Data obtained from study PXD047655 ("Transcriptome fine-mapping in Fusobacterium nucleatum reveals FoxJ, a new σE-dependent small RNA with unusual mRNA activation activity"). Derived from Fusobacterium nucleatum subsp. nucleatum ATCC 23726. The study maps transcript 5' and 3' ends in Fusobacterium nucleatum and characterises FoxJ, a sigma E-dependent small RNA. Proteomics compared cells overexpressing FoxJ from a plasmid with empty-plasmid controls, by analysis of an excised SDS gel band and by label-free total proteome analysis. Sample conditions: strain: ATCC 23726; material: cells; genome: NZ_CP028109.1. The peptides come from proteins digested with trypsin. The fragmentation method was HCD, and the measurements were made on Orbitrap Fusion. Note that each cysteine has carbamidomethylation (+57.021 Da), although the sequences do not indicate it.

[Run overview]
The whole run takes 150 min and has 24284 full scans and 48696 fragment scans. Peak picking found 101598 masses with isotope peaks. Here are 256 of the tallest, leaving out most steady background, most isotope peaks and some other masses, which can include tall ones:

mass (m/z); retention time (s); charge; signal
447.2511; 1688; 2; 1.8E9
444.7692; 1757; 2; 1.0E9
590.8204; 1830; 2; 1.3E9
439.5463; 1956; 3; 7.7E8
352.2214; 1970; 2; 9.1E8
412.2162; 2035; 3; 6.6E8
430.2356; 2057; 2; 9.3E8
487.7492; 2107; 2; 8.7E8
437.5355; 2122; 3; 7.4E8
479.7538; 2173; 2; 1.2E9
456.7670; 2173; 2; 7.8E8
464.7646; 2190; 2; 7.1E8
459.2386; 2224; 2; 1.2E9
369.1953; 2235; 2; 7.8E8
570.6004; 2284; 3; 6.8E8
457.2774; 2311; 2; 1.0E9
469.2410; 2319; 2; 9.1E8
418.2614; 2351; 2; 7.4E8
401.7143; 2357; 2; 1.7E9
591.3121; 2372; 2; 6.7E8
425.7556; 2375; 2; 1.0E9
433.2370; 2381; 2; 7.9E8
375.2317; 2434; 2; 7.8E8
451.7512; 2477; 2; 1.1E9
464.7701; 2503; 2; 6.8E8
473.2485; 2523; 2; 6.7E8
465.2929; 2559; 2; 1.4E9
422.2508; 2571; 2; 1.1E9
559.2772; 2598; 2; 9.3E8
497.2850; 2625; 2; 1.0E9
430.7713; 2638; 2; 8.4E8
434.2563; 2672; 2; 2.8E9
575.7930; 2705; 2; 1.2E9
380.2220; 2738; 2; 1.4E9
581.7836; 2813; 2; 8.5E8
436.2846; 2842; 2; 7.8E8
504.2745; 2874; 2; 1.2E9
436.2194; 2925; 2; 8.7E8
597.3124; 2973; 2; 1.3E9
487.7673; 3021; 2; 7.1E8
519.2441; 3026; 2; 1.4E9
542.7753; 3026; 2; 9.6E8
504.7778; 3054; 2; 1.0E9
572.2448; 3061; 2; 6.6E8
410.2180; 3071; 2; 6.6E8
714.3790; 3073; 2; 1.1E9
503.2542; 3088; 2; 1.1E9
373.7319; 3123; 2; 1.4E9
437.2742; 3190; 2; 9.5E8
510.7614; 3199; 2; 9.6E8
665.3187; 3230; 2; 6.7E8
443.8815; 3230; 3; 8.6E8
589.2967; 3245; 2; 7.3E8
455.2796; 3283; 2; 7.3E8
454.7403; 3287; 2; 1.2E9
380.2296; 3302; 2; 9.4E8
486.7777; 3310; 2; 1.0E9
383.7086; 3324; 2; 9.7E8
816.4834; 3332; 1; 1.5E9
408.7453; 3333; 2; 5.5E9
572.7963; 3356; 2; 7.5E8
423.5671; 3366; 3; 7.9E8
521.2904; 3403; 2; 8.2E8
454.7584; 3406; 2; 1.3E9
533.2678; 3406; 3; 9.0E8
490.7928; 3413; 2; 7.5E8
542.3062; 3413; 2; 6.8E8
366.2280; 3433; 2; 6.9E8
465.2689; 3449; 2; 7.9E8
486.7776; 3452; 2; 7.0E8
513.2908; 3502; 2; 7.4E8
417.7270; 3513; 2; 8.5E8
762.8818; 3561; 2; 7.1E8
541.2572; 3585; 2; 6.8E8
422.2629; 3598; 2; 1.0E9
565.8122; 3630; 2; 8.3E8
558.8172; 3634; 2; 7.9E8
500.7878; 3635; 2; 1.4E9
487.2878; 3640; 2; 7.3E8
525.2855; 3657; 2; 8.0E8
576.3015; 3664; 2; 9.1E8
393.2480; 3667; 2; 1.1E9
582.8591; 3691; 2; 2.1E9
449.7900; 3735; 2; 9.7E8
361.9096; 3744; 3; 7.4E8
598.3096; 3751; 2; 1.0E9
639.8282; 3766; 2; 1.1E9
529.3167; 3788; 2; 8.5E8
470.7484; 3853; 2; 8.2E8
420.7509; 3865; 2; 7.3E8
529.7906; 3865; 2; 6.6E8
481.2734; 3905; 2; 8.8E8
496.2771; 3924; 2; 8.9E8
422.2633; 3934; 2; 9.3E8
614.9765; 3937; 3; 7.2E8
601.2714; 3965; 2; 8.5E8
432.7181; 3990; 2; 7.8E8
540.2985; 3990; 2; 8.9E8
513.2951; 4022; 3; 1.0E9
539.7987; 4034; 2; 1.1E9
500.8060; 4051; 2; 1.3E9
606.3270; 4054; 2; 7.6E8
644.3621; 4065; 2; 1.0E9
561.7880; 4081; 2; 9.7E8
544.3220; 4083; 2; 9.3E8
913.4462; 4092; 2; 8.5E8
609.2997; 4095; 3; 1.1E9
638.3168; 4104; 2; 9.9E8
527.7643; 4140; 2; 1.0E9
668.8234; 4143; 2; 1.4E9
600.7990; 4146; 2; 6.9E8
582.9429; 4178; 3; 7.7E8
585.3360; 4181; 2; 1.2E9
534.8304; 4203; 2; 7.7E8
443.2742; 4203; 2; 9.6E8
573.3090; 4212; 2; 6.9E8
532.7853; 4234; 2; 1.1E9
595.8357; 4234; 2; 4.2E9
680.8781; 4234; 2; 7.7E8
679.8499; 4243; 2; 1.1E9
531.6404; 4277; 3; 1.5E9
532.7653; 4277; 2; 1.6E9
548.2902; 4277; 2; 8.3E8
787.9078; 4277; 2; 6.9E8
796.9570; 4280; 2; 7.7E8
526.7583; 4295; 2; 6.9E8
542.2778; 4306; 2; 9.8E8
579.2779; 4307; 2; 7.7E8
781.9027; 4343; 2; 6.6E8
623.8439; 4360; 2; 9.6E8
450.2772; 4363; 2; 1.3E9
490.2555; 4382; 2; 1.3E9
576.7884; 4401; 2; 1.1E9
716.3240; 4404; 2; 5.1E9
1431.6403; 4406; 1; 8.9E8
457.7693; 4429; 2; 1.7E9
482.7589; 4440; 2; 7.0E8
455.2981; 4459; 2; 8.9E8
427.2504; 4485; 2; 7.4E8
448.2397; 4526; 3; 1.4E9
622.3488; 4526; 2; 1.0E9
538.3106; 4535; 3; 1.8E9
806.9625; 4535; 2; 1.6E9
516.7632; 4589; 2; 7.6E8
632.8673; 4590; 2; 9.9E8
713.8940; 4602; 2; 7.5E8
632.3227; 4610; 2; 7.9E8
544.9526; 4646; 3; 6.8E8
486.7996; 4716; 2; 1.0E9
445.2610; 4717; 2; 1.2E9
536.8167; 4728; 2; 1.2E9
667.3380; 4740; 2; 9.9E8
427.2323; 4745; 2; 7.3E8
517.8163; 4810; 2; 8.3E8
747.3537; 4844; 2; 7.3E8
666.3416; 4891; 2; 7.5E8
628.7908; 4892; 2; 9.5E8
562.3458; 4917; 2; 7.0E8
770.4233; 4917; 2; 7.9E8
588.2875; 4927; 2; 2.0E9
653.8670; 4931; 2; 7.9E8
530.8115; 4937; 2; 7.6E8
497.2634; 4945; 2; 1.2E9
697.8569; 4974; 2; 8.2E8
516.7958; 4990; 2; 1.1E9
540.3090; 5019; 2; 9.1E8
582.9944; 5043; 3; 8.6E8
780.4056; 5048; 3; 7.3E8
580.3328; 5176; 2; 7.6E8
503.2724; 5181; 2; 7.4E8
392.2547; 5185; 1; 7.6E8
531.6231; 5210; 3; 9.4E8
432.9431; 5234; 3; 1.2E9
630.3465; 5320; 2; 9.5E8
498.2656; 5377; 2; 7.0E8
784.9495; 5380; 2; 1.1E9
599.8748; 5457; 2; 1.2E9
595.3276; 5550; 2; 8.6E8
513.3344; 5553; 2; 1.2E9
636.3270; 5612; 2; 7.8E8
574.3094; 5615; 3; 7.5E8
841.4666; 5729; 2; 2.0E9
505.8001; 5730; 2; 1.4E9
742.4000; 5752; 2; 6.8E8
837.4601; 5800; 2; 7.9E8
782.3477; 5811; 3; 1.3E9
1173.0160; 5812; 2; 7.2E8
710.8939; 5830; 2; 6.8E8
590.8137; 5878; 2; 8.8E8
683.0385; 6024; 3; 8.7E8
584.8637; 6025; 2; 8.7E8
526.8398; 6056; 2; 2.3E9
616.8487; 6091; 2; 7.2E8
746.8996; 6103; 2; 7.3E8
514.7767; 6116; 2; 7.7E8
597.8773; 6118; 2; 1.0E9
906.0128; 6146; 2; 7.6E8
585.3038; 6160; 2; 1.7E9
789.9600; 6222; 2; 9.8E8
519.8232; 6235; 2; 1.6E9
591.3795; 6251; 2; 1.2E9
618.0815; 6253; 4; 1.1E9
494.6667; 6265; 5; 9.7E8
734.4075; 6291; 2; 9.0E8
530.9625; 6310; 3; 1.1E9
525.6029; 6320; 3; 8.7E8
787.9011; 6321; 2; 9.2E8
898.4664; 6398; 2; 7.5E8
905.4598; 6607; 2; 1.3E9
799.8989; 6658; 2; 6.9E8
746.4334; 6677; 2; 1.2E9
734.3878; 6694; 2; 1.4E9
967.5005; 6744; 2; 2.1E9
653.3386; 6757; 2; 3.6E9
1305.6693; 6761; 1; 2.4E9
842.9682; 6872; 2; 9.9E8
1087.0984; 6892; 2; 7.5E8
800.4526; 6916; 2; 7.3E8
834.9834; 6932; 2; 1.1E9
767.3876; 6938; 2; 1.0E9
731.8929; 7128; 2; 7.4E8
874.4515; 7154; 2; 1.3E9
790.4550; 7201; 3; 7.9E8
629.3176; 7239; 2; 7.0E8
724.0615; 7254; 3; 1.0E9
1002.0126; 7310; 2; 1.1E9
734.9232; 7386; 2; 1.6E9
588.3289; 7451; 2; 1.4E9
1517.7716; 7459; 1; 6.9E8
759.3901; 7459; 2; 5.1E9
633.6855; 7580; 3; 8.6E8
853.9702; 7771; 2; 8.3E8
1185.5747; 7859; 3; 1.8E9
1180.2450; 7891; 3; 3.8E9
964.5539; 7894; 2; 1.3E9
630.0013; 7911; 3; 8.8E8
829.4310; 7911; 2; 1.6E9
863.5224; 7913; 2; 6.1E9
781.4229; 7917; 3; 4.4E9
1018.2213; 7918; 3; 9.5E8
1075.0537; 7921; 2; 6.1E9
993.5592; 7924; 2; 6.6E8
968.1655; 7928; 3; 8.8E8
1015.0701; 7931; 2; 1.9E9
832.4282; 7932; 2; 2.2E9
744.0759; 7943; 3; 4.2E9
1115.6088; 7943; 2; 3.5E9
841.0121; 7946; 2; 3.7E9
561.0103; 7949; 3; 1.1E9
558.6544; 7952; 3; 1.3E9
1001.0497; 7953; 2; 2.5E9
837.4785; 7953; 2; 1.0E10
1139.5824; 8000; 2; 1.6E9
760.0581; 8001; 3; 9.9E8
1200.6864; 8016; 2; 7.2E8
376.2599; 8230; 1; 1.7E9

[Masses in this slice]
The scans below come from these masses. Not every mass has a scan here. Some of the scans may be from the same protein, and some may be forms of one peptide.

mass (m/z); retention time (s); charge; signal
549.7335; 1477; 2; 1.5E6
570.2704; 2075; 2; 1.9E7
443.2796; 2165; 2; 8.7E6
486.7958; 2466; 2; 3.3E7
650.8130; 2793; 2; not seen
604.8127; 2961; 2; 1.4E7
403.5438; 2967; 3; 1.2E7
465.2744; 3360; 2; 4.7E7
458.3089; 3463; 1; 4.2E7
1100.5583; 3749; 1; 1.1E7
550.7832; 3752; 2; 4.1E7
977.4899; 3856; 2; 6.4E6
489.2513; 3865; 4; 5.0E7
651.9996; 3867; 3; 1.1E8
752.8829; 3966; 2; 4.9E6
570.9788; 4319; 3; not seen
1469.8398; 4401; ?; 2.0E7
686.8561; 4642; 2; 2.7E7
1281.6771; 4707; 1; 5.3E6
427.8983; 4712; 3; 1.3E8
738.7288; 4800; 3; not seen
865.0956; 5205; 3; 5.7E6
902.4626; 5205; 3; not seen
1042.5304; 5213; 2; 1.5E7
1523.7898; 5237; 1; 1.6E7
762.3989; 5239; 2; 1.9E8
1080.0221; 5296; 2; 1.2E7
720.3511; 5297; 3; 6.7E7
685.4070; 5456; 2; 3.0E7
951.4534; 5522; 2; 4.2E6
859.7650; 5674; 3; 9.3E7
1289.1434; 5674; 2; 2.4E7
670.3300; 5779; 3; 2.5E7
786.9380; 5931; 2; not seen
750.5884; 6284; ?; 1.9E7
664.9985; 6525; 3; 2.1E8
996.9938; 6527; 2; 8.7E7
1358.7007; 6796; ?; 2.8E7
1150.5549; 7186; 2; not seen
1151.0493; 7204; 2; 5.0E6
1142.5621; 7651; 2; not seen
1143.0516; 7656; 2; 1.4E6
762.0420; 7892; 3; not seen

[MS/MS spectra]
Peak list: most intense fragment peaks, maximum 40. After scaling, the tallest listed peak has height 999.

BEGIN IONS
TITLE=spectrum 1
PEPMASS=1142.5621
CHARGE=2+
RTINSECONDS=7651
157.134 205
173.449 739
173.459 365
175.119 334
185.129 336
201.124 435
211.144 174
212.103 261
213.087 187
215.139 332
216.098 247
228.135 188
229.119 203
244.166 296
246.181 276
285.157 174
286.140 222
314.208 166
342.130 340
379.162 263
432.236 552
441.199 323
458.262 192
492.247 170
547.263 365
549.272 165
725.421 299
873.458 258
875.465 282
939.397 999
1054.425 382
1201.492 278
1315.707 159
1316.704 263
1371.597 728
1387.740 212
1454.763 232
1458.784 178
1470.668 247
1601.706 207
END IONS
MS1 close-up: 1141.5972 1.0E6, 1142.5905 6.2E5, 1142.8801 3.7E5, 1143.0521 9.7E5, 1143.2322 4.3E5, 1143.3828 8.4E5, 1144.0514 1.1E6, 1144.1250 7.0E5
Possible identities:
1) AIITNGLMVGLFDNYDDWAR [0.99]
From: Urocanate hydratase (hutU, D5RDU2)
Peak annotations:
ion	m/z
y7	939.397
y11	1371.597
y3	432.236
y8	1054.425
y4	547.263
b2	185.129
y1	175.119
y9	1201.492
y12	1470.668
y13	1601.706
a2	157.134
internal NGL	285.157

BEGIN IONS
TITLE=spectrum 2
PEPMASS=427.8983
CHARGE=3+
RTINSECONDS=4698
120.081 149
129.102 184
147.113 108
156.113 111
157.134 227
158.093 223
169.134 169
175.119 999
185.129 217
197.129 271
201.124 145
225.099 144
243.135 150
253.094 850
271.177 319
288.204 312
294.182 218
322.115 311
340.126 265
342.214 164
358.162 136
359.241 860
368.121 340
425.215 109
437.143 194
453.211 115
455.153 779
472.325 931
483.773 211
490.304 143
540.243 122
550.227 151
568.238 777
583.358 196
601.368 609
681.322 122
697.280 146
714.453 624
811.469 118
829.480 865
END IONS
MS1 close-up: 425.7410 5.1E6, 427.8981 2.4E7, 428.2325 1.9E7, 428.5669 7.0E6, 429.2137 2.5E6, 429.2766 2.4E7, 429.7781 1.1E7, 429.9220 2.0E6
Possible identities:
1) LSDHDIELALR [0.99]
From: Urocanate hydratase (hutU, D5RDU2)
Peak annotations:
ion	m/z
y1	175.119
y4	472.325
y7	829.480
y3	359.241
internal DH	253.094
internal SDHD	455.153
b5	568.238
y6	714.453
y5	601.368
internal DHD	368.121
y2-NH3	271.177
y2	288.204
internal SDH-H2O	322.115
internal SDH	340.126
internal LA-CO	157.134
y1-NH3	158.093
internal LA	185.129
y8^2+	483.773
y5-H2O	583.358
y3-NH3	342.214
b5-H2O	550.227
internal IE	243.135
b2	201.124
internal DH-CO	225.099
internal DIE	358.162
a5	540.243
b6	681.322
y7-H2O	811.469
b4	453.211
a4	425.215

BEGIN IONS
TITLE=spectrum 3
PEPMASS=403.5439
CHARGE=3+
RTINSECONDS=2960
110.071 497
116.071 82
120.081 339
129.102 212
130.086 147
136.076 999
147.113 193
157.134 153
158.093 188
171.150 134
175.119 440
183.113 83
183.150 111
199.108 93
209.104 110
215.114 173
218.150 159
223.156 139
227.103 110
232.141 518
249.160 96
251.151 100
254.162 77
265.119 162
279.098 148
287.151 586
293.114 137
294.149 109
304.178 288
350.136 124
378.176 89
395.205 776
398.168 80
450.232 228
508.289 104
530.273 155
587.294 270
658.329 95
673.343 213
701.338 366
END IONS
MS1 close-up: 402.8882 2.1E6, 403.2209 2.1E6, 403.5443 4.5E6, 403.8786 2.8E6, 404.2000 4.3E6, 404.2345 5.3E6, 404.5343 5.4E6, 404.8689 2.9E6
Possible identities:
1) FRPEGNIYGR [0.99]
From: Urocanate hydratase (hutU, D5RDU2)
Peak annotations:
ion	m/z
Y immonium	136.076
y3	395.205
b2-NH3	287.151
y2	232.141
y1	175.119
b6	701.338
F immonium	120.081
b2	304.178
b5	587.294
a6	673.343
y1-NH3	158.093
y2-NH3	215.114
b4	530.273
internal PE	227.103
b5^2+	294.149
y4	508.289
internal PE-CO	199.108
y3-NH3	378.176
internal PEGN	398.168
internal RP	254.162

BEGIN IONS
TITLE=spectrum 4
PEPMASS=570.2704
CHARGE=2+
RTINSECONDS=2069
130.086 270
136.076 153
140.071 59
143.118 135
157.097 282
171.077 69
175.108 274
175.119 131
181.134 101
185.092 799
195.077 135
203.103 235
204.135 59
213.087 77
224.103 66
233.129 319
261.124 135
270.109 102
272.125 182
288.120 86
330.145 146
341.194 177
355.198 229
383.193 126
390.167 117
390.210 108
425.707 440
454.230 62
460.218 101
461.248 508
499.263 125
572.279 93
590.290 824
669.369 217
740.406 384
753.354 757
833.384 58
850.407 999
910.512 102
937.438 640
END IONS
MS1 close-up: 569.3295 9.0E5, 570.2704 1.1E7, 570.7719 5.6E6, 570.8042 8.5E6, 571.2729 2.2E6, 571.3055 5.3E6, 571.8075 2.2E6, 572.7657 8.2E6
Possible identities:
1) TTSPYEATNR [0.99]
From: RNA polymerase sigma factor SigA (rpoD, D5RBS4)
Peak annotations:
ion	m/z
y7	850.407
y5	590.290
b2-H2O	185.092
y6	753.354
y8	937.438
y4	461.248
y7^2+	425.707
internal PY-CO	233.129
a2	175.108
b2	203.103
b3-H2O	272.125
Y immonium	136.076
internal PY	261.124
y1	175.119
internal PYE	390.167
y3	390.210
y8-H2O^2+	460.218
y5-H2O	572.279
Apparently also in the isolation window: ETGIAVAGTHGK, charge 2, m/z 570.80; its peaks: y2 204.135, b3 288.120, y3 341.194, y5 499.263, y7 669.369, y8 740.406, y10 910.512

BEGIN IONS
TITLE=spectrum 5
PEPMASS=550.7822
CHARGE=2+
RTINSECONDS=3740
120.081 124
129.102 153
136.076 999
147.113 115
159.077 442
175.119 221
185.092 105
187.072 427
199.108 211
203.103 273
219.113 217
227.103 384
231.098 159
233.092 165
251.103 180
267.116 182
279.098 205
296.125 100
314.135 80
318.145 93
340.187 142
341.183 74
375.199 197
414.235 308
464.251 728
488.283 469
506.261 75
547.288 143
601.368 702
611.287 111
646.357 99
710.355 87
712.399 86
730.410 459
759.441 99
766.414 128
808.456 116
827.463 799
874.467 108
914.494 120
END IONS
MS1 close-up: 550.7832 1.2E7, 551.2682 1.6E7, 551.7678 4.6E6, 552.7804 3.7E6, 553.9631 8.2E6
Possible identities:
1) DASPEILAER [0.99]
From: RNA polymerase sigma factor SigA (rpoD, D5RBS4)
Peak annotations:
ion	m/z
y7	827.463
y5	601.368
y4	488.283
y6	730.410
a2	159.077
b2	187.072
internal PE	227.103
y7^2+	414.235
y1	175.119
internal PE-CO	199.108
y3	375.199
internal PEI	340.187
y8	914.494
internal SP	185.092
internal SPE-H2O	296.125
y6-H2O	712.399
internal SPE	314.135

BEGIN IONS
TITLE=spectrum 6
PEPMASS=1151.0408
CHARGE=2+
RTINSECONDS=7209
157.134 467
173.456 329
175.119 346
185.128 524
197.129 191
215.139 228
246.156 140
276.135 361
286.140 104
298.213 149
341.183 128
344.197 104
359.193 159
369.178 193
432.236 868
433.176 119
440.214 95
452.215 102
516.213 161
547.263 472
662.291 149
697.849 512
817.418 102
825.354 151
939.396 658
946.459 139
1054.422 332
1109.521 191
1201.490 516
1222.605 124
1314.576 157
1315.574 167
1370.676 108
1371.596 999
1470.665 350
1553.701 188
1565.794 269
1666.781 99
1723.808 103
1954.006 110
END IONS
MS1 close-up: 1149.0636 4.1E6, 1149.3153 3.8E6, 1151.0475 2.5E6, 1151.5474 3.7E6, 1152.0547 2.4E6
Relative to scan 1, the neutral mass is about 16.96 Da heavier. The peaks in common include that scan's y1, y3, y4, y7, y8, y9, y11 and y12.
Possible identities:
1) AIITN(deam)GLM(ox)VGLFDNYDDWAR [0.95]
From: Urocanate hydratase (hutU, D5RDU2)
Peak annotations:
ion	m/z
y11	1371.596
y3	432.236
y7	939.396
b2	185.128
y9	1201.490
y4	547.263
a2	157.134
y12	1470.665
y1	175.119
y8	1054.422
internal IT	215.139
internal IT-H2O	197.129
y13-CH4SO	1553.701
y10 isotope	1315.574
y10	1314.576
y6	825.354
y5	662.291
b3	298.213
y2	246.156
internal N(deam)GLM(ox)	433.176
internal N(deam)GL	286.140
y15-CH4SO	1723.808
y14-CH4SO	1666.781

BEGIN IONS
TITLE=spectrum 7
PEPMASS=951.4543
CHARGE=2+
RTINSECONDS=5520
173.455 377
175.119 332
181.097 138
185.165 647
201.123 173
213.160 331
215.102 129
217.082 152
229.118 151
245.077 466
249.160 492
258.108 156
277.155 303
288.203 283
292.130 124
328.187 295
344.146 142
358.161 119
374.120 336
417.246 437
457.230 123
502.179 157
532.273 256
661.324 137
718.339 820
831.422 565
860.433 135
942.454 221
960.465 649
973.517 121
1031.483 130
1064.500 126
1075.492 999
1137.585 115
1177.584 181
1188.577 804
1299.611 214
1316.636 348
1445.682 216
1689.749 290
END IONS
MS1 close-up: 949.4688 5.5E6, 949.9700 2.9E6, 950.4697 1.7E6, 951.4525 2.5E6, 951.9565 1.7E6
Possible identities:
1) IVDEEQLDELGEDELR [0.99]
From: RNA polymerase sigma factor SigA (rpoD, D5RBS4)
Peak annotations:
ion	m/z
y9	1075.492
y6	718.339
y10	1188.577
y8	960.465
a2	185.165
y7	831.422
internal DE	245.077
y3	417.246
y11	1316.636
internal DEE	374.120
y1	175.119
b2	213.160
b3	328.187
y14	1689.749
y2	288.203
y4	532.273
y12	1445.682
y11-NH3	1299.611
internal LD-CO	201.123
internal DEEQ	502.179
internal EQ	258.108
internal DE-CO	217.082
internal LD	229.118
internal VDE	344.146
internal VD	215.102
b4	457.230
internal LDE	358.161

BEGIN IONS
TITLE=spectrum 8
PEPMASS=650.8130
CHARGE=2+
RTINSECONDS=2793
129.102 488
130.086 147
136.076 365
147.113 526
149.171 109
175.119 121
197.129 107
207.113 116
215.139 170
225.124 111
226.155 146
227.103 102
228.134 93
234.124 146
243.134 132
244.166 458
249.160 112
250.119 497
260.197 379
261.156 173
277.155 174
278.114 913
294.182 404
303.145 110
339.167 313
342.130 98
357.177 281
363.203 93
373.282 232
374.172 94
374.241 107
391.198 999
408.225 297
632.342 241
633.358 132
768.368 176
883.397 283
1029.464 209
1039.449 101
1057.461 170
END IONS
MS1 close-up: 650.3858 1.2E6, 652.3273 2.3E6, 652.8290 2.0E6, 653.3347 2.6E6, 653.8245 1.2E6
Possible identities:
1) YRYGLDDSSPK [0.90]
From: RNA polymerase sigma factor SigA (rpoD, D5RBS4)
Peak annotations:
ion	m/z
y1	147.113
y1-H2O	129.102
y2	244.166
Y immonium	136.076
b7	883.397
a9	1029.464
b6	768.368
b9	1057.461
y1-NH3	130.086
y2-H2O	226.155
b2-NH3	303.145
b9-H2O	1039.449

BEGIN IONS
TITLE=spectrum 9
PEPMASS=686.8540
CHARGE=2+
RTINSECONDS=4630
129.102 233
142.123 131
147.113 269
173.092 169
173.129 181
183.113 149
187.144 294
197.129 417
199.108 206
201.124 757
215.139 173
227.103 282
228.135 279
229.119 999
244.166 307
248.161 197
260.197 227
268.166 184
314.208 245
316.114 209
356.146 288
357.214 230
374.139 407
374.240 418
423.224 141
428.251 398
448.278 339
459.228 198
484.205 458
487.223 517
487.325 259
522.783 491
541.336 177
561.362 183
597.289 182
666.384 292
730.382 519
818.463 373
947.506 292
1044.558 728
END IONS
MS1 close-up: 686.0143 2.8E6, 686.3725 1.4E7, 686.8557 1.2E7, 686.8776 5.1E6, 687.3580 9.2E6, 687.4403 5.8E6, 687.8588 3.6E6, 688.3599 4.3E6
Possible identities:
1) LTAEDIPM(ox)EIPK [0.90]
From: Urocanate hydratase (hutU, D5RDU2)
Peak annotations:
ion	m/z
y6	730.382
b2-H2O	197.129
y2	244.166
a2	187.144
y6-CH4SO	666.384
y1	147.113
y1-H2O	129.102
b3-H2O	268.166
b2	215.139
Apparently also in the isolation window: LDVPEEQISLTK, charge 2, m/z 686.37; its peaks: b2 229.119, y2 248.161, y4 448.278, y5 561.362, y7 818.463, y8 947.506, y9 1044.558

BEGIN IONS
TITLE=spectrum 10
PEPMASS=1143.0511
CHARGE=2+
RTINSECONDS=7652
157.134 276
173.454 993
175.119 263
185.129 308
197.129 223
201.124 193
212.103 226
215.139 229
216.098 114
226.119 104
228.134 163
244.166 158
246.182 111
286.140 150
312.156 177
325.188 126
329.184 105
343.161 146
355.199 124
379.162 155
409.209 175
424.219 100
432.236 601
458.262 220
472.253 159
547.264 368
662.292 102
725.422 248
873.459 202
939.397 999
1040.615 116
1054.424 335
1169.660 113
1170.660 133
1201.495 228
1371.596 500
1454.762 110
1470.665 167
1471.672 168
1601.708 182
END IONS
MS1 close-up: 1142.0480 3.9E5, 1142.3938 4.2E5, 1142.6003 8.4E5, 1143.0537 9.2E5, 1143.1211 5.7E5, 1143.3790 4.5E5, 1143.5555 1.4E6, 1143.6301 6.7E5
Compared with scan 1, this peptide measures about 0.98 Da heavier. The peaks in common include scan 1's y3, y4, y7, y8, y9, y11, y12 and y13.
Possible identities:
1) AIITN(deam)GLMVGLFDNYDDWAR [0.90]
From: Urocanate hydratase (hutU, D5RDU2)
Peak annotations:
ion	m/z
y7	939.397
y3	432.236
y11	1371.596
y4	547.264
y8	1054.424
b2	185.129
a2	157.134
y1	175.119
internal IT	215.139
y9	1201.495
internal IT-H2O	197.129
y13	1601.708
y12 isotope	1471.672
y12	1470.665
internal N(deam)GL	286.140
y5	662.292

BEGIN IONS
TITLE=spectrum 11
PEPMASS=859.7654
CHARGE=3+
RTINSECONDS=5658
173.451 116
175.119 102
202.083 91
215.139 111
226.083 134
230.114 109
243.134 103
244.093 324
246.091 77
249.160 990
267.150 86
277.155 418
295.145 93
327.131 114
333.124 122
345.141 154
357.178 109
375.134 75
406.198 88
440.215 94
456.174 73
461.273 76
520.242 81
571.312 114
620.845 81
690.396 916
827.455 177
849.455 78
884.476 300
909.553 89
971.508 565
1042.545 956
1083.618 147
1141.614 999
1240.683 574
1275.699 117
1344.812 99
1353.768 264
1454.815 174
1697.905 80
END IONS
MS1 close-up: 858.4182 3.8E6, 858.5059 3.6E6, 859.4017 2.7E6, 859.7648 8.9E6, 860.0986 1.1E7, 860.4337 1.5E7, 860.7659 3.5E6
Possible identities:
1) YLENMTQDQTLVVASGHPTGLFR [0.99]
From: Urocanate hydratase (hutU, D5RDU2)
Peak annotations:
ion	m/z
y11	1141.614
a2	249.160
y10	1042.545
y6	690.396
y12	1240.683
y9	971.508
b2	277.155
internal EN	244.093
y8	884.476
y13	1353.768
y7	827.455
y14	1454.815
internal TQD	345.141
internal EN-H2O	226.083
internal TQD-H2O	327.131
y11^2+	571.312
internal TL	215.139
internal TQ	230.114
internal LEN	357.178
internal LE	243.134
y1	175.119
b3	406.198
y12^2+	620.845
b4	520.242
y16	1697.905
y16^2+	849.455
internal NM	246.091
internal ENM	375.134

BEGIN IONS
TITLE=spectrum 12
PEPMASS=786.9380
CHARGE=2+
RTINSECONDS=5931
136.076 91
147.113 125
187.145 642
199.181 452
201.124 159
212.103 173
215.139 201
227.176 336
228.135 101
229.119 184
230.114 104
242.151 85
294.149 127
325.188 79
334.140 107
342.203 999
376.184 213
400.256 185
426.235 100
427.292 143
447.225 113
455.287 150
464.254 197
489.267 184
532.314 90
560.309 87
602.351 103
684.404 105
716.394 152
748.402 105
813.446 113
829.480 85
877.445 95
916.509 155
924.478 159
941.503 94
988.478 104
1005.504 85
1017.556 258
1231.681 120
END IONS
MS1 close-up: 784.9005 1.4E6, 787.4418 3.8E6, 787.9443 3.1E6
Possible identities:
1) LLDLIQEGNIGLM(ox)K [0.99]
From: RNA polymerase sigma factor SigA (rpoD, D5RBS4)
Peak annotations:
ion	m/z
b3	342.203
a2	199.181
b2	227.176
y4	464.254
y4-CH4SO	400.256
internal LD	229.119
internal LD-CO	201.124
b4	455.287
a4	427.292
y2	294.149
y1	147.113
y11	1231.681
y8-CH4SO	813.446
y4-NH3	447.225
y7	748.402
y7-CH4SO	684.404
y9-NH3	988.478
internal NI	228.135
y8	877.445
y9-CH4SO	941.503
y5-NH3	560.309
internal IQ	242.151
y9	1005.504
Apparently also in the isolation window: TIQTLTSLNLLNDK, charge 2, m/z 787.44; its peaks: b2 215.139, y3 376.184, y4 489.267, y5 602.351, y6 716.394, y7 829.480, y8 916.509, y9 1017.556

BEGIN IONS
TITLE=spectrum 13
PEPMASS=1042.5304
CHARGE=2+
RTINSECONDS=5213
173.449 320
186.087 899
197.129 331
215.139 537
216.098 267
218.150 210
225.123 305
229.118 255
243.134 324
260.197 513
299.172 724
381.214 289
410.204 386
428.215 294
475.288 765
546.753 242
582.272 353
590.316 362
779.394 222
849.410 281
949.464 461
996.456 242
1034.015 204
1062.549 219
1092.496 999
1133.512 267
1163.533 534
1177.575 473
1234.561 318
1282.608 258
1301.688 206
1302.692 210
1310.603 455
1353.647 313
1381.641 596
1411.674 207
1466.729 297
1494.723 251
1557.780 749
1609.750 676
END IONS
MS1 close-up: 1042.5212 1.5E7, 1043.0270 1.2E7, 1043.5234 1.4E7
Possible identities:
1) EIGQVPLLTHDEEIEYAK [0.50]
2) EIGQVPLLTHEEEIDYAK [0.40]
Peak annotations (top candidate):
ion	m/z
y13	1557.780
internal IGQ	299.172
a2	215.139
b4-H2O	410.204
b2	243.134
y10	1234.561
b2-H2O	225.123
b4	428.215
y3	381.214
y9	1133.512
y8	996.456
y13^2+	779.394
y2	218.150
precursor-NH3^2+	1034.015
Apparently also in the isolation window: YGITREEQDAFALDSQLK, charge 2, m/z 1042.52; its peaks: y2 260.197, y4 475.288, y5 590.316, b7 849.410, b9 1092.496, b10 1163.533, b11 1310.603, b12 1381.641, b13 1494.723, b14 1609.750

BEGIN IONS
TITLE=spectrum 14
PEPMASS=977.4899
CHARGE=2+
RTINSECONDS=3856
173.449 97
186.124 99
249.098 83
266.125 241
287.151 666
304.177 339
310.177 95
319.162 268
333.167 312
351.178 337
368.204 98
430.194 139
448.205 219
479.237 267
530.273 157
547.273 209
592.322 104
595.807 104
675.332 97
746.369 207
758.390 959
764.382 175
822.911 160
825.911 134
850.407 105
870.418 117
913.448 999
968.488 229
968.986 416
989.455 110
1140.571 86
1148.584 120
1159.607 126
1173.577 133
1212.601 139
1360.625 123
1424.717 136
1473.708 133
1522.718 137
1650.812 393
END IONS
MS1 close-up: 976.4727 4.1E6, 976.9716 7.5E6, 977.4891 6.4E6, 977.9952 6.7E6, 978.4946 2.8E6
Compared with scan 3, this peptide measures about 745.36 Da heavier. Shared peaks include scan 3's b2 and b4. Shifted by that mass: that scan's y3 to 1140.571 (y9 here).
Possible identities:
1) FRPEGNIYGRPIDEYK [0.90]
From: Urocanate hydratase (hutU, D5RDU2)
Peak annotations:
ion	m/z
b13^2+	758.390
b2-NH3	287.151
precursor-NH3^2+	968.986
y14	1650.812
b2	304.177
precursor-H2O^2+	968.488
y6-H2O	746.369
y6	764.382
b14^2+	822.911
b4	530.273
y12	1424.717
y14^2+	825.911
b10-NH3	1173.577
b10^2+	595.807
y2	310.177
y9	1140.571
Apparently also in the isolation window: NVHQLEELNEAQVEGDK, charge 2, m/z 976.47; its peaks: y3 319.162, b3 351.178, y4 448.205, b4 479.237, y5 547.273, b5 592.322, y6 675.332, b7 850.407, y9 989.455, y12 1360.625, y13 1473.708

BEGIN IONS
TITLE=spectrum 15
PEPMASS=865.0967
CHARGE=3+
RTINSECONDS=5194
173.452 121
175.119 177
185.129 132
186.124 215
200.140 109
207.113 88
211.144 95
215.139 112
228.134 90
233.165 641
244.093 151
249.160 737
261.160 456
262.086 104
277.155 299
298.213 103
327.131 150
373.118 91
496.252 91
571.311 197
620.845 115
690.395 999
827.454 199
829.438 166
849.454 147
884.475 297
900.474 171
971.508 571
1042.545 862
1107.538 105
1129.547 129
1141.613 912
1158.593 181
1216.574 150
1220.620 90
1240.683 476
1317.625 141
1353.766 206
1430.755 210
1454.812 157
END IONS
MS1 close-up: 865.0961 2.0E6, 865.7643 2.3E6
Relative to scan 11, this peptide measures about 15.99 Da heavier. The peaks in common include that scan's y10, y11, y11^2+, y12, y12^2+, y13, y14 and y16^2+.
Possible identities:
1) YLENM(ox)TQDQTLVVASGHPTGLFR [0.99]
From: Urocanate hydratase (hutU, D5RDU2)
Peak annotations:
ion	m/z
y6	690.395
y11	1141.613
y10	1042.545
a2	249.160
internal LF-CO	233.165
y9	971.508
y12	1240.683
internal LF	261.160
b2	277.155
y8	884.475
y13	1353.766
y7	827.454
y11^2+	571.311
y1	175.119
y14	1454.812
internal EN	244.093
y16^2+	849.454
y12^2+	620.845
internal TL	215.139
internal NM(ox)	262.086

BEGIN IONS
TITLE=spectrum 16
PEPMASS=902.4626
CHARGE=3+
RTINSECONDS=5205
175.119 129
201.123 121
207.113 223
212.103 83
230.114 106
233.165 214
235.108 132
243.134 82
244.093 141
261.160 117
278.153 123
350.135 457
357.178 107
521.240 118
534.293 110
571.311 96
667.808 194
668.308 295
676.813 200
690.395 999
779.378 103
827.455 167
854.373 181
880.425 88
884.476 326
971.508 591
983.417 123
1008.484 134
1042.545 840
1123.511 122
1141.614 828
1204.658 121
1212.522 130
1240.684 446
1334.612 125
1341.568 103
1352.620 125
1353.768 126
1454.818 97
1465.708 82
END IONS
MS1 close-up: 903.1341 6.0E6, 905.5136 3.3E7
Relative to scan 11, the neutral mass is about 128.09 Da heavier. The peaks in common include that scan's y8, y9, y10, y11, y11^2+, y12, y13 and y14. Shifted by that mass: that scan's b3 to 534.293 (b4 here).
Possible identities:
1) KYLENMTQDQTLVVASGHPTGLFR [0.99]
From: Urocanate hydratase (hutU, D5RDU2)
Peak annotations:
ion	m/z
y6	690.395
y10	1042.545
y11	1141.614
y9	971.508
y12	1240.684
y8	884.476
internal LF-CO	233.165
b11^2+	676.813
b11-H2O^2+	667.808
y7	827.455
internal EN	244.093
b8	1008.484
y1	175.119
y13	1353.768
b11	1352.620
b11-H2O	1334.612
b9	1123.511
internal LF	261.160
b4	534.293
internal LEN	357.178
internal TQ	230.114
b6	779.378
y14	1454.818
y11^2+	571.311
b7	880.425
internal TQ-H2O	212.103
internal LE	243.134
b12	1465.708
Apparently also in the isolation window: SFDIETQEGEFGADMK, charge 2, m/z 902.39; its peaks: b2 235.108, y2 278.153, b3 350.135, y5 521.240, y6 668.308, y8 854.373, y9 983.417, y11 1212.522, y12 1341.568

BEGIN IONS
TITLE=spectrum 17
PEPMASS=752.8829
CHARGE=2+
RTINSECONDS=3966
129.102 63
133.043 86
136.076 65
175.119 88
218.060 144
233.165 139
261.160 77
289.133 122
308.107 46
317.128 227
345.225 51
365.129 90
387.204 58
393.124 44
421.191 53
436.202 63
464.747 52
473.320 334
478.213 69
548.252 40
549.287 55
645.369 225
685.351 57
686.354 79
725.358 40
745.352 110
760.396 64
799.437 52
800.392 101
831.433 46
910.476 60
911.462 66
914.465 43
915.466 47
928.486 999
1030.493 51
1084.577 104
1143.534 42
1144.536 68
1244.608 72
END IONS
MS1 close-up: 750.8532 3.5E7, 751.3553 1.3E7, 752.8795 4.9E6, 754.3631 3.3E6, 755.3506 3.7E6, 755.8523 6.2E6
Possible identities:
1) LFCGVPADGDLRGK [0.99]
From: Urocanate hydratase (hutU, D5RDU2)
Peak annotations:
ion	m/z
y9	928.486
y4	473.320
internal CGV	317.128
y6	645.369
internal CG	218.060
a2	233.165
y11	1084.577
internal FCG	365.129
C(cam) immonium	133.043
b2	261.160
y12	1244.608
b4	478.213
y9-NH3	911.462
y7	760.396
y1-H2O	129.102
y9-H2O	910.476
b3	421.191
y9^2+	464.747
y8	831.433
internal FC	308.107

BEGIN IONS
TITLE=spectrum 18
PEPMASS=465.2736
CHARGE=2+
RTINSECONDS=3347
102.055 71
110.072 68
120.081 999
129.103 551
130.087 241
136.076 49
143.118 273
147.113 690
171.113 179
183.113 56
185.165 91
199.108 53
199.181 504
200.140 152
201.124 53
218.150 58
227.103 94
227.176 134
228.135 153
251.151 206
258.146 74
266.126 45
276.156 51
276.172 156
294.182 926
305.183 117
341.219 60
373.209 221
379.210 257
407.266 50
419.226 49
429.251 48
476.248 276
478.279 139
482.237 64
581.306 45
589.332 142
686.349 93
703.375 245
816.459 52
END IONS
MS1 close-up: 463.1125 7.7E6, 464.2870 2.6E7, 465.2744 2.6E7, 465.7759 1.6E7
Possible identities:
1) LLNLGNSAK [0.99]
From: RNA polymerase sigma factor SigA (rpoD, D5RBS4)
Peak annotations:
ion	m/z
y1	147.113
y1-H2O	129.103
a2	199.181
y5	476.248
y7	703.375
y1-NH3	130.087
y2-H2O	200.140
y6	589.332
b2	227.176
y3	305.183
y7-NH3	686.349
b3	341.219
y2	218.150
y2-NH3	201.124
y8	816.459
y4	419.226

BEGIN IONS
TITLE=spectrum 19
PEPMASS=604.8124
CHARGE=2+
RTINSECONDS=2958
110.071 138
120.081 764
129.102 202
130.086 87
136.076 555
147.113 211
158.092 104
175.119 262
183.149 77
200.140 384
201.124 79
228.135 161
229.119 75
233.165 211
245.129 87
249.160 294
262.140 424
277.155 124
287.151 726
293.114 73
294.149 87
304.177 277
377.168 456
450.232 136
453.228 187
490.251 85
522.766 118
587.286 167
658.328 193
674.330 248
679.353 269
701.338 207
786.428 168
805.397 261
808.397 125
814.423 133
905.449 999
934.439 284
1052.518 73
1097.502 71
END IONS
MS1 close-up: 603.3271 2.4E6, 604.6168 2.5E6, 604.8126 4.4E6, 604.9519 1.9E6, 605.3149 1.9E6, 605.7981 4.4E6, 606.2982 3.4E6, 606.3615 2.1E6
Same neutral mass as scan 3, at another charge and at about the same time. Recurring here: that scan's b2, b5^2+, b6 and y1.
Possible identities:
1) FRPEGNIYGR [0.99]
From: Urocanate hydratase (hutU, D5RDU2)
Peak annotations:
ion	m/z
y8	905.449
F immonium	120.081
b2-NH3	287.151
Y immonium	136.076
internal NI-CO	200.140
internal IY-CO	249.160
b2	304.177
y6	679.353
y1	175.119
b6	701.338
y8^2+	453.228
a7	786.428
internal NI	228.135
b7	814.423
y7	808.397
internal IY	277.155
y9-NH3^2+	522.766
y1-NH3	158.092
b5^2+	294.149

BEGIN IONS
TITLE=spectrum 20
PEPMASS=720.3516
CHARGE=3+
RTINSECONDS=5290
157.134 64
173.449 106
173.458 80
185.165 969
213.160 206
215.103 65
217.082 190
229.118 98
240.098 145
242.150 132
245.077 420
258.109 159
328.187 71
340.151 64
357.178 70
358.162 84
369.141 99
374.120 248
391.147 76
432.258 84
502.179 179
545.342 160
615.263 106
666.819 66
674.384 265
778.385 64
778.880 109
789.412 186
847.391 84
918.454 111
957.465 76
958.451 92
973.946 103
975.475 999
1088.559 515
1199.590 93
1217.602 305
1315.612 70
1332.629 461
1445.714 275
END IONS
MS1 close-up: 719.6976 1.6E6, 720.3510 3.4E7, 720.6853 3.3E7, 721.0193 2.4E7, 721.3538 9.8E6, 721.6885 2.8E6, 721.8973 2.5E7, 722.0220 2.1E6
Compared with scan 7, the neutral mass is about 257.14 Da heavier. Shared peaks include scan 7's b2 and b3. Shifted by that mass: that scan's y1 to 432.258 (y3 here), y2 to 545.342 (y4 here), y3 to 674.384 (y5 here), y4 to 789.412 (y6 here), y6 to 975.475 (y8 here).
Possible identities:
1) IVDEEQLDELGEDELREK [0.99]
From: RNA polymerase sigma factor SigA (rpoD, D5RBS4)
Peak annotations:
ion	m/z
y8	975.475
a2	185.165
y9	1088.559
y11	1332.629
internal DE	245.077
y10	1217.602
y12	1445.714
y5	674.384
internal DEE	374.120
b2	213.160
internal DE-CO	217.082
y6	789.412
internal DEEQ	502.179
y4	545.342
internal EQ	258.109
internal EQ-H2O	240.098
internal QL	242.150
y7	918.454
y13-NH3^2+	778.880
y16^2+	973.946
internal LD	229.118
y10-H2O	1199.590
y8-NH3	958.451
internal LDE	358.162
y3	432.258
y8-H2O	957.465
b3	328.187
y11-NH3	1315.612
internal QLD	357.178
y11^2+	666.819
internal VD	215.103
y13-H2O^2+	778.385
internal LDE-H2O	340.151

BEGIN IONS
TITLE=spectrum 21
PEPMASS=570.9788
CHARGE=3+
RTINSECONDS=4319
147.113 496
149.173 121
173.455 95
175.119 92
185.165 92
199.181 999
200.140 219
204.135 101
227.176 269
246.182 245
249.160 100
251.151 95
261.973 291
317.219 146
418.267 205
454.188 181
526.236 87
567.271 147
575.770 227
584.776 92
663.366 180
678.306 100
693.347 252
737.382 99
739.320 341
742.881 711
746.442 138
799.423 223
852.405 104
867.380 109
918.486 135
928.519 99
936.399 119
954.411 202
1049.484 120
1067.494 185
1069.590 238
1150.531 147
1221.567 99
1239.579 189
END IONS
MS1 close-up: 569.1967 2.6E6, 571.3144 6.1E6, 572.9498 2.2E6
Possible identities:
1) GKLFITSGLGGMSGAQGK with an M+2 precursor [0.30]
From: Urocanate hydratase (hutU, D5RDU2), if the peptide is right
Peak annotations:
ion	m/z
y1	147.113
y13^2+	575.770
y13	1150.531
y12	1049.484
y2	204.135
y7	678.306

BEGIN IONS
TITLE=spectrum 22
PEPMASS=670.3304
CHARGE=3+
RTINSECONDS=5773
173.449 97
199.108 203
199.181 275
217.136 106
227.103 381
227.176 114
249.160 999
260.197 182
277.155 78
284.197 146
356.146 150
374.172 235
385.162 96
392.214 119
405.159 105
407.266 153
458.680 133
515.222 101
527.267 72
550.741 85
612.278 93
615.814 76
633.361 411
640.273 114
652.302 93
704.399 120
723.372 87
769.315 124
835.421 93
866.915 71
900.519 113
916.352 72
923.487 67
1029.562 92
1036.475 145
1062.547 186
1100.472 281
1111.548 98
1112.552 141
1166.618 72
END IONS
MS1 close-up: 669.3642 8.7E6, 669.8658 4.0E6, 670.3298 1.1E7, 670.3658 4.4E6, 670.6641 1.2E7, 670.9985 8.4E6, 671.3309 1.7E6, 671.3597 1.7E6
Possible identities:
1) YIPEEFHEM(ox)LAPEFLK [0.90]
From: Urocanate hydratase (hutU, D5RDU2)
Peak annotations:
ion	m/z
a2	249.160
y5	633.361
internal PEF	374.172
y2	260.197
y3	407.266
internal PEE	356.146
internal PEEFHE	769.315
y6	704.399
internal PEEFH	640.273
y8-CH4SO	900.519
y9-CH4SO	1029.562
b2	277.155
y10^2+	615.814
y10-CH4SO	1166.618
y14^2+	866.915

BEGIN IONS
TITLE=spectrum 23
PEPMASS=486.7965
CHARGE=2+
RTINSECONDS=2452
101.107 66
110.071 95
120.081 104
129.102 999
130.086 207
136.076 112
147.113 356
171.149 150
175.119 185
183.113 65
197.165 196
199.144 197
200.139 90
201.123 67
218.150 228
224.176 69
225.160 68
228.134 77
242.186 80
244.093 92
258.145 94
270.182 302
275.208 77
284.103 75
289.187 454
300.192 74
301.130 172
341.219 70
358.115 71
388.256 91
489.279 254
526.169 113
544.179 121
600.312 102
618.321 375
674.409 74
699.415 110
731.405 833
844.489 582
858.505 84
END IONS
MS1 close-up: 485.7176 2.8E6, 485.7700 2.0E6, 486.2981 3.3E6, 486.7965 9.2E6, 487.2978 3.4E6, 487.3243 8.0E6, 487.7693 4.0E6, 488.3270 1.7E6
Possible identities:
1) KLIESNLR [0.99]
From: RNA polymerase sigma factor SigA (rpoD, D5RBS4)
Peak annotations:
ion	m/z
y6	731.405
y7	844.489
y5	618.321
y4	489.279
y1	175.119
y5-H2O	600.312
b2	242.186
b2-H2O	224.176
b2-NH3	225.160
a1	101.107

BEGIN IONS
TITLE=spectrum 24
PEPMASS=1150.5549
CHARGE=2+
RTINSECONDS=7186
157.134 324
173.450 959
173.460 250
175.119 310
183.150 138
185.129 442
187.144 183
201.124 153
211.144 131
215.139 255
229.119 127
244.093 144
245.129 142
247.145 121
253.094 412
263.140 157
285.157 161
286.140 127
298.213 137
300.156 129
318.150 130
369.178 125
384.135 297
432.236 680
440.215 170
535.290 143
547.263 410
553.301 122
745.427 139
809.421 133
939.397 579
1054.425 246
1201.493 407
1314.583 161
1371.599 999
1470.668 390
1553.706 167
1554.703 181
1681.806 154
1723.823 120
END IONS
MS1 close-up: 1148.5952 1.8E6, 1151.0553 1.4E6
Compared with scan 6, this peptide measures about 0.97 Da lighter. Recurring here: that scan's y3, y4, y7, y8, y9, y10, y11 and y12.
Possible identities:
1) AIITNGLM(ox)VGLFDNYDDWAR [0.99]
From: Urocanate hydratase (hutU, D5RDU2)
Peak annotations:
ion	m/z
y11	1371.599
y3	432.236
y7	939.397
b2	185.129
y4	547.263
y9	1201.493
y12	1470.668
a2	157.134
y1	175.119
internal IT	215.139
y8	1054.425
internal IT-CO	187.144
y13-CH4SO isotope	1554.703
y13-CH4SO	1553.706
internal NGL	285.157
y10	1314.583
b3	298.213
internal GLM(ox)	318.150
b6-NH3	553.301

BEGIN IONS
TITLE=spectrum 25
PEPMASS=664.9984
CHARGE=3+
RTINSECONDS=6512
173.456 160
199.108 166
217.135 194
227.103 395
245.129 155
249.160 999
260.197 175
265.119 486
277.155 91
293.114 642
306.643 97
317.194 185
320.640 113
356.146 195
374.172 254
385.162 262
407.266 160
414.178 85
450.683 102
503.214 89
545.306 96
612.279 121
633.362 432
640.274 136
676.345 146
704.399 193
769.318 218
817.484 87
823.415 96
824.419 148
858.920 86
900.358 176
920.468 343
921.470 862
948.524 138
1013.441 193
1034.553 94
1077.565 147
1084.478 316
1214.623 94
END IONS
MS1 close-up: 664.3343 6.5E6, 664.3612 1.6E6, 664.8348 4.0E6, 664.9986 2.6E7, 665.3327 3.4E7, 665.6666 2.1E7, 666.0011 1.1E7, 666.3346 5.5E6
Relative to scan 22, the neutral mass is about 16.00 Da lighter. Recurring here: that scan's b2, y2, y3, y5 and y6. Moved by the same mass, divided by the ion's charge: scan 22's y14^2+ to 858.920.
Possible identities:
1) YIPEEFHEMLAPEFLK [0.99]
From: Urocanate hydratase (hutU, D5RDU2)
Peak annotations:
ion	m/z
a2	249.160
y5	633.362
internal EML	374.172
internal PEEFHE	769.318
internal PEE	356.146
y6	704.399
y2	260.197
y3	407.266
y9	1077.565
y8	948.524
internal PEEFH	640.274
y10	1214.623
b2	277.155
internal PEEF	503.214
y7	817.484
y14^2+	858.920
internal EFH	414.178

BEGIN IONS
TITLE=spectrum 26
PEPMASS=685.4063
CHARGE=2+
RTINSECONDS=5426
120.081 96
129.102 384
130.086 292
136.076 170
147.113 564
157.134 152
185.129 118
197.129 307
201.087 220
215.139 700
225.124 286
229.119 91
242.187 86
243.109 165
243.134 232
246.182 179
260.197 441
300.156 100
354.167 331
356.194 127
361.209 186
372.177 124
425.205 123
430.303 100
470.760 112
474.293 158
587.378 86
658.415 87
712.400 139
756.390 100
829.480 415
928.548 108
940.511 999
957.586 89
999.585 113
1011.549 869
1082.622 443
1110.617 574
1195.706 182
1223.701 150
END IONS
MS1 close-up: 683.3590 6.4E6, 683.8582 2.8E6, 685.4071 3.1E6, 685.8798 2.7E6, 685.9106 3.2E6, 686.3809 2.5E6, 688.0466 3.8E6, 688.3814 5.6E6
Possible identities:
1) AILREELDAVLK [0.99]
From: RNA polymerase sigma factor SigA (rpoD, D5RBS4)
Peak annotations:
ion	m/z
b8	940.511
b9	1011.549
internal EL-CO	215.139
b10	1110.617
y1	147.113
a10	1082.622
y2	260.197
y1-H2O	129.102
internal EEL-H2O	354.167
y1-NH3	130.086
internal EL-H2O	225.124
internal EL	243.134
a11	1195.706
a2	157.134
b11	1223.701
b6	712.400
internal EEL	372.177
b2	185.129
b8^2+	470.760
internal LDA	300.156
y4	430.303
internal LD	229.119
y6	658.415
y2-H2O	242.187

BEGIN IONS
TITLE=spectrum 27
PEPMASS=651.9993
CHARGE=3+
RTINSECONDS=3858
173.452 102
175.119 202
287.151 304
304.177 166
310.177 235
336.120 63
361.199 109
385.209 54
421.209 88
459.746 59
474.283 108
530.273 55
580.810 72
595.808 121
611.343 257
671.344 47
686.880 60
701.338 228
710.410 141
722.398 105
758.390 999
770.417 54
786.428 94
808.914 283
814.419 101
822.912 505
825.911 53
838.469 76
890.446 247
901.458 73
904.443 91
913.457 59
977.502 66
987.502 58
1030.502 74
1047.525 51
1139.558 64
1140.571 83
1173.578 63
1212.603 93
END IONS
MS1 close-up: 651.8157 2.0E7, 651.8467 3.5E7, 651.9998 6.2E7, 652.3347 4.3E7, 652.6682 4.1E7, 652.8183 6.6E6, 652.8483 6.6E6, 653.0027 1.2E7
The same neutral mass as scan 14, in a different charge state and at about the same time. The peaks in common include that scan's b2, b4, b10^2+, b13^2+, b14^2+, y2, y9 and y14^2+.
Possible identities:
1) FRPEGNIYGRPIDEYK [0.99]
From: Urocanate hydratase (hutU, D5RDU2)
Peak annotations:
ion	m/z
b13^2+	758.390
b14^2+	822.912
b2-NH3	287.151
y2	310.177
b6	701.338
b2	304.177
b10^2+	595.808
b7	814.419
a7	786.428
b15^2+	904.443
y3-H2O	421.209
y9	1140.571
precursor^2+	977.502
b10-NH3	1173.578
b4	530.273
y14^2+	825.911

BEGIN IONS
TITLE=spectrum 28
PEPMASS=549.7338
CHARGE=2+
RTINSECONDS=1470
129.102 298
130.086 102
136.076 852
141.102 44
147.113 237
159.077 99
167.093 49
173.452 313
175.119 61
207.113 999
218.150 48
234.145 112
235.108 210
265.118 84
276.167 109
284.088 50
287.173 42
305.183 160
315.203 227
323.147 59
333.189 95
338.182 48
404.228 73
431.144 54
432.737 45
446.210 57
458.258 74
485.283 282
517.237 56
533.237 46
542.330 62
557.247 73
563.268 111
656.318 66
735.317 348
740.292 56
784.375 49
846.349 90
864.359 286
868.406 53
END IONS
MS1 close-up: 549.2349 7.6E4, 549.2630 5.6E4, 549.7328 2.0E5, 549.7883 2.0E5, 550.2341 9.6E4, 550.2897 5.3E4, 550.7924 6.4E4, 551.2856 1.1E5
Possible identities:
1) AYEGDEEASK [0.99]
From: RNA polymerase sigma factor SigA (rpoD, D5RBS4)
Peak annotations:
ion	m/z
a2	207.113
Y immonium	136.076
y7	735.317
y1-H2O	129.102
y8	864.359
y1	147.113
b2	235.108
y3	305.183
y2	234.145
y5	563.268
y1-NH3	130.086
internal AS	159.077
y8-H2O	846.349
internal EGDE	431.144
y3-H2O	287.173
Apparently also in the isolation window: YAGHQVQPAK, charge 2, m/z 549.79; its peaks: y2 218.150, y3 315.203, y5 542.330, b5 557.247, b6 656.318, b7 784.375

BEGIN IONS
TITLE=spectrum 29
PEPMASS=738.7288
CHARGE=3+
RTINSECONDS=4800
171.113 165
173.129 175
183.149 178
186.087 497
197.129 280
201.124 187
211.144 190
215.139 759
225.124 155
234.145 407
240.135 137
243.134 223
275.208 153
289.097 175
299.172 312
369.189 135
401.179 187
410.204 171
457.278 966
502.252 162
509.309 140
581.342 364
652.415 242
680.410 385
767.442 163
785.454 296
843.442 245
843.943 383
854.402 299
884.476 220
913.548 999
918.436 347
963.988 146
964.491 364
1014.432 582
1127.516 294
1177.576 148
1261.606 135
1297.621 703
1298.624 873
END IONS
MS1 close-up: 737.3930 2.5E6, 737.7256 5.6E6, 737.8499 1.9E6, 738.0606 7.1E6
Possible identities:
1) EIGQVPLLTHEEEIDYAKK with an M+2 precursor [0.45]
2) EIGQVPLLTHDEEIEYAKK with an M+2 precursor [0.40]
From: RNA polymerase sigma factor SigA (rpoD, D5RBS4), if the peptide is right
Peak annotations (top candidate):
ion	m/z
a2	215.139
y14^2+ isotope	843.943
y14^2+	843.442
b2	243.134
b4-H2O	410.204
b2-H2O	225.124
y2	275.208
y4	509.309
y10	1261.606

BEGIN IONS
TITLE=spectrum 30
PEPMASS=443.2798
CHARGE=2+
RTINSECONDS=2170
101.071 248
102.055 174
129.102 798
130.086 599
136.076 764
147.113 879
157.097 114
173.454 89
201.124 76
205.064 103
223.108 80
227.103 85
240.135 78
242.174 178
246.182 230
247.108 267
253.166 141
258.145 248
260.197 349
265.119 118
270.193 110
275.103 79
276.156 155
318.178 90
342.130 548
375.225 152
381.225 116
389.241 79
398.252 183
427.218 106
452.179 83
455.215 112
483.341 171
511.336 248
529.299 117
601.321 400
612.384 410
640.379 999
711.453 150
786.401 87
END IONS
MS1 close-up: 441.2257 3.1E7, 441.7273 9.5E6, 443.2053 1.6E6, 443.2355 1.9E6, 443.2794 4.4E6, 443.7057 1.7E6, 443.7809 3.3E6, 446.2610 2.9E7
Possible identities:
1) IRQIEVK [0.99]
From: RNA polymerase sigma factor SigA (rpoD, D5RBS4)
Peak annotations:
ion	m/z
b5	640.379
y1	147.113
y1-H2O	129.102
y1-NH3	130.086
a5	612.384
b4	511.336
Q immonium	101.071
y2	246.182
b3	398.252
E immonium	102.055
a4	483.341
y3	375.225
b2-NH3	253.166
b3-NH3	381.225
b2	270.193

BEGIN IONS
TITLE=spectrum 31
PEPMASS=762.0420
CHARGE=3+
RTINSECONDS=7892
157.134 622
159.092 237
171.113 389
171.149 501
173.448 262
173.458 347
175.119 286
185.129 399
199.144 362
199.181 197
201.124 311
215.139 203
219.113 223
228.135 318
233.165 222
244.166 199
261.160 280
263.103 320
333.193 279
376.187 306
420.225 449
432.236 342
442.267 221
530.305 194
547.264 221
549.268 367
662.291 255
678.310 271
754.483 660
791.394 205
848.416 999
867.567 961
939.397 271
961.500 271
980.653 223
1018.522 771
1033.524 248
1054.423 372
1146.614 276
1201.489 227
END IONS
Same neutral mass as scan 1, in a different charge state, but 4 min later. The peaks in common include that scan's b2, y1, y3, y4, y7, y8 and y9.
Possible identities:
1) AIITNGLMVGLFDNYDDWAR [0.90]
From: Urocanate hydratase (hutU, D5RDU2)
Peak annotations:
ion	m/z
a2	157.134
b2	185.129
y8	1054.423
y3	432.236
internal LFD	376.187
y1	175.119
y7	939.397
y5	662.291
W immonium	159.092
y9	1201.489
internal IITN	442.267
y4	547.264

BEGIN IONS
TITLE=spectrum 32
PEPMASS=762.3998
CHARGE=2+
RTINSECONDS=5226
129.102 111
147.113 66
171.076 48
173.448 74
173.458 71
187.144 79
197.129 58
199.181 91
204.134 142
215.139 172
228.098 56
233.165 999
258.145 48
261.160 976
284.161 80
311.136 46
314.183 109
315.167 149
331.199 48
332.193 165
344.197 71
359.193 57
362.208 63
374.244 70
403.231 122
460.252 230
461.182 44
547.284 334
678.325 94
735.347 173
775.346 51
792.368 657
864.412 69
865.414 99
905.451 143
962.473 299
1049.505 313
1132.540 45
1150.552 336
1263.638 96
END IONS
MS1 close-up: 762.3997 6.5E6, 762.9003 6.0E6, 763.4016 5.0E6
Possible identities:
1) LFITSGLGGMSGAQGK [0.99]
From: Urocanate hydratase (hutU, D5RDU2)
Peak annotations:
ion	m/z
a2	233.165
b2	261.160
y9	792.368
y13	1150.552
y6	547.284
y12	1049.505
y11	962.473
y5	460.252
y8	735.347
internal IT	215.139
y3	332.193
y3-NH3	315.167
y10	905.451
y2	204.134
y4	403.231
y1-H2O	129.102
y3-H2O	314.183
y14	1263.638
y7	678.325
internal IT-CO	187.144
internal FIT-H2O	344.197
b3	374.244
y1	147.113
internal FIT	362.208
internal IT-H2O	197.129
internal ITSG	359.193
y9-NH3	775.346
internal SGL	258.145
y13-H2O	1132.540

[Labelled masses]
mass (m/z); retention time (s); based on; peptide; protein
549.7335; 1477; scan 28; AYEGDEEASK; rpoD
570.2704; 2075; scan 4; TTSPYEATNR; rpoD
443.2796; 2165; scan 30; IRQIEVK; rpoD
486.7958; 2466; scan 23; KLIESNLR; rpoD
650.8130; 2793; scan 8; YRYGLDDSSPK; rpoD
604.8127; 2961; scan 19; FRPEGNIYGR; hutU
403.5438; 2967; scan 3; FRPEGNIYGR; hutU
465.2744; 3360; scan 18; LLNLGNSAK; rpoD
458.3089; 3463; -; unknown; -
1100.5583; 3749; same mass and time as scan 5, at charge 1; DASPEILAER; rpoD
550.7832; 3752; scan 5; DASPEILAER; rpoD
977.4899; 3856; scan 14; FRPEGNIYGRPIDEYK; hutU
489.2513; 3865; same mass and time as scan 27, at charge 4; FRPEGNIYGRPIDEYK; hutU
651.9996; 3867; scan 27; FRPEGNIYGRPIDEYK; hutU
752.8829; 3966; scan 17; LFCGVPADGDLRGK; hutU
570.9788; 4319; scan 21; GKLFITSGLGGMSGAQGK with an M+2 precursor (only a guess); hutU, if the peptide is right
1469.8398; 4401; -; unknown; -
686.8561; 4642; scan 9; LTAEDIPM(ox)EIPK; hutU
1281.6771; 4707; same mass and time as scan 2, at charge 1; LSDHDIELALR; hutU
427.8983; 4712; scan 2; LSDHDIELALR; hutU
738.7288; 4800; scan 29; EIGQVPLLTHEEEIDYAKK with an M+2 precursor (only a guess); rpoD, if the peptide is right
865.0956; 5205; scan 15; YLENM(ox)TQDQTLVVASGHPTGLFR; hutU
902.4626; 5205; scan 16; KYLENMTQDQTLVVASGHPTGLFR; hutU
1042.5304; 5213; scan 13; EIGQVPLLTHDEEIEYAK (only a guess); -
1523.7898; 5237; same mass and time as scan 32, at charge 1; LFITSGLGGMSGAQGK; hutU
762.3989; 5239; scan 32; LFITSGLGGMSGAQGK; hutU
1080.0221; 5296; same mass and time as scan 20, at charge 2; IVDEEQLDELGEDELREK; rpoD
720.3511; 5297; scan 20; IVDEEQLDELGEDELREK; rpoD
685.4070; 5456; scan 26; AILREELDAVLK; rpoD
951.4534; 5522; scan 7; IVDEEQLDELGEDELR; rpoD
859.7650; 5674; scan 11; YLENMTQDQTLVVASGHPTGLFR; hutU
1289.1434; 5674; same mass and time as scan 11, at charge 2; YLENMTQDQTLVVASGHPTGLFR; hutU
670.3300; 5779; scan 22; YIPEEFHEM(ox)LAPEFLK; hutU
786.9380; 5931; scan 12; LLDLIQEGNIGLM(ox)K; rpoD
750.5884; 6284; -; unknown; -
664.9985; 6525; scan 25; YIPEEFHEMLAPEFLK; hutU
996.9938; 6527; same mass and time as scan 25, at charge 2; YIPEEFHEMLAPEFLK; hutU
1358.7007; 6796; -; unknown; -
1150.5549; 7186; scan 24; AIITNGLM(ox)VGLFDNYDDWAR; hutU
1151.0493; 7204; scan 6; AIITN(deam)GLM(ox)VGLFDNYDDWAR; hutU
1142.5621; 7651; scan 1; AIITNGLMVGLFDNYDDWAR; hutU
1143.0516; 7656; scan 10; AIITN(deam)GLMVGLFDNYDDWAR; hutU
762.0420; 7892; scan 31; AIITNGLMVGLFDNYDDWAR; hutU

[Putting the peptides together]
- Scans 1, 2, 3, 6, 9, 10, 11, 14, 15, 16, 17, 19, 22, 24, 25, 27, 31 and 32: 10 peptides of Urocanate hydratase (hutU, D5RDU2). These scans cover residues 15-26, 41-51, 56-71, 84-99, 148-171, 179-198 and 237-266 of its 673 residues. Scan 21 may belong here too.
- Scans 4, 5, 7, 8, 12, 18, 20, 23, 26, 28 and 30: 11 peptides of RNA polymerase sigma factor SigA (rpoD, D5RBS4). These scans cover residues 55-72, 135-143, 173-190, 206-219, 282-291, 333-354, 366-376 and 392-398 of its 418 residues. Scan 29 may belong here too.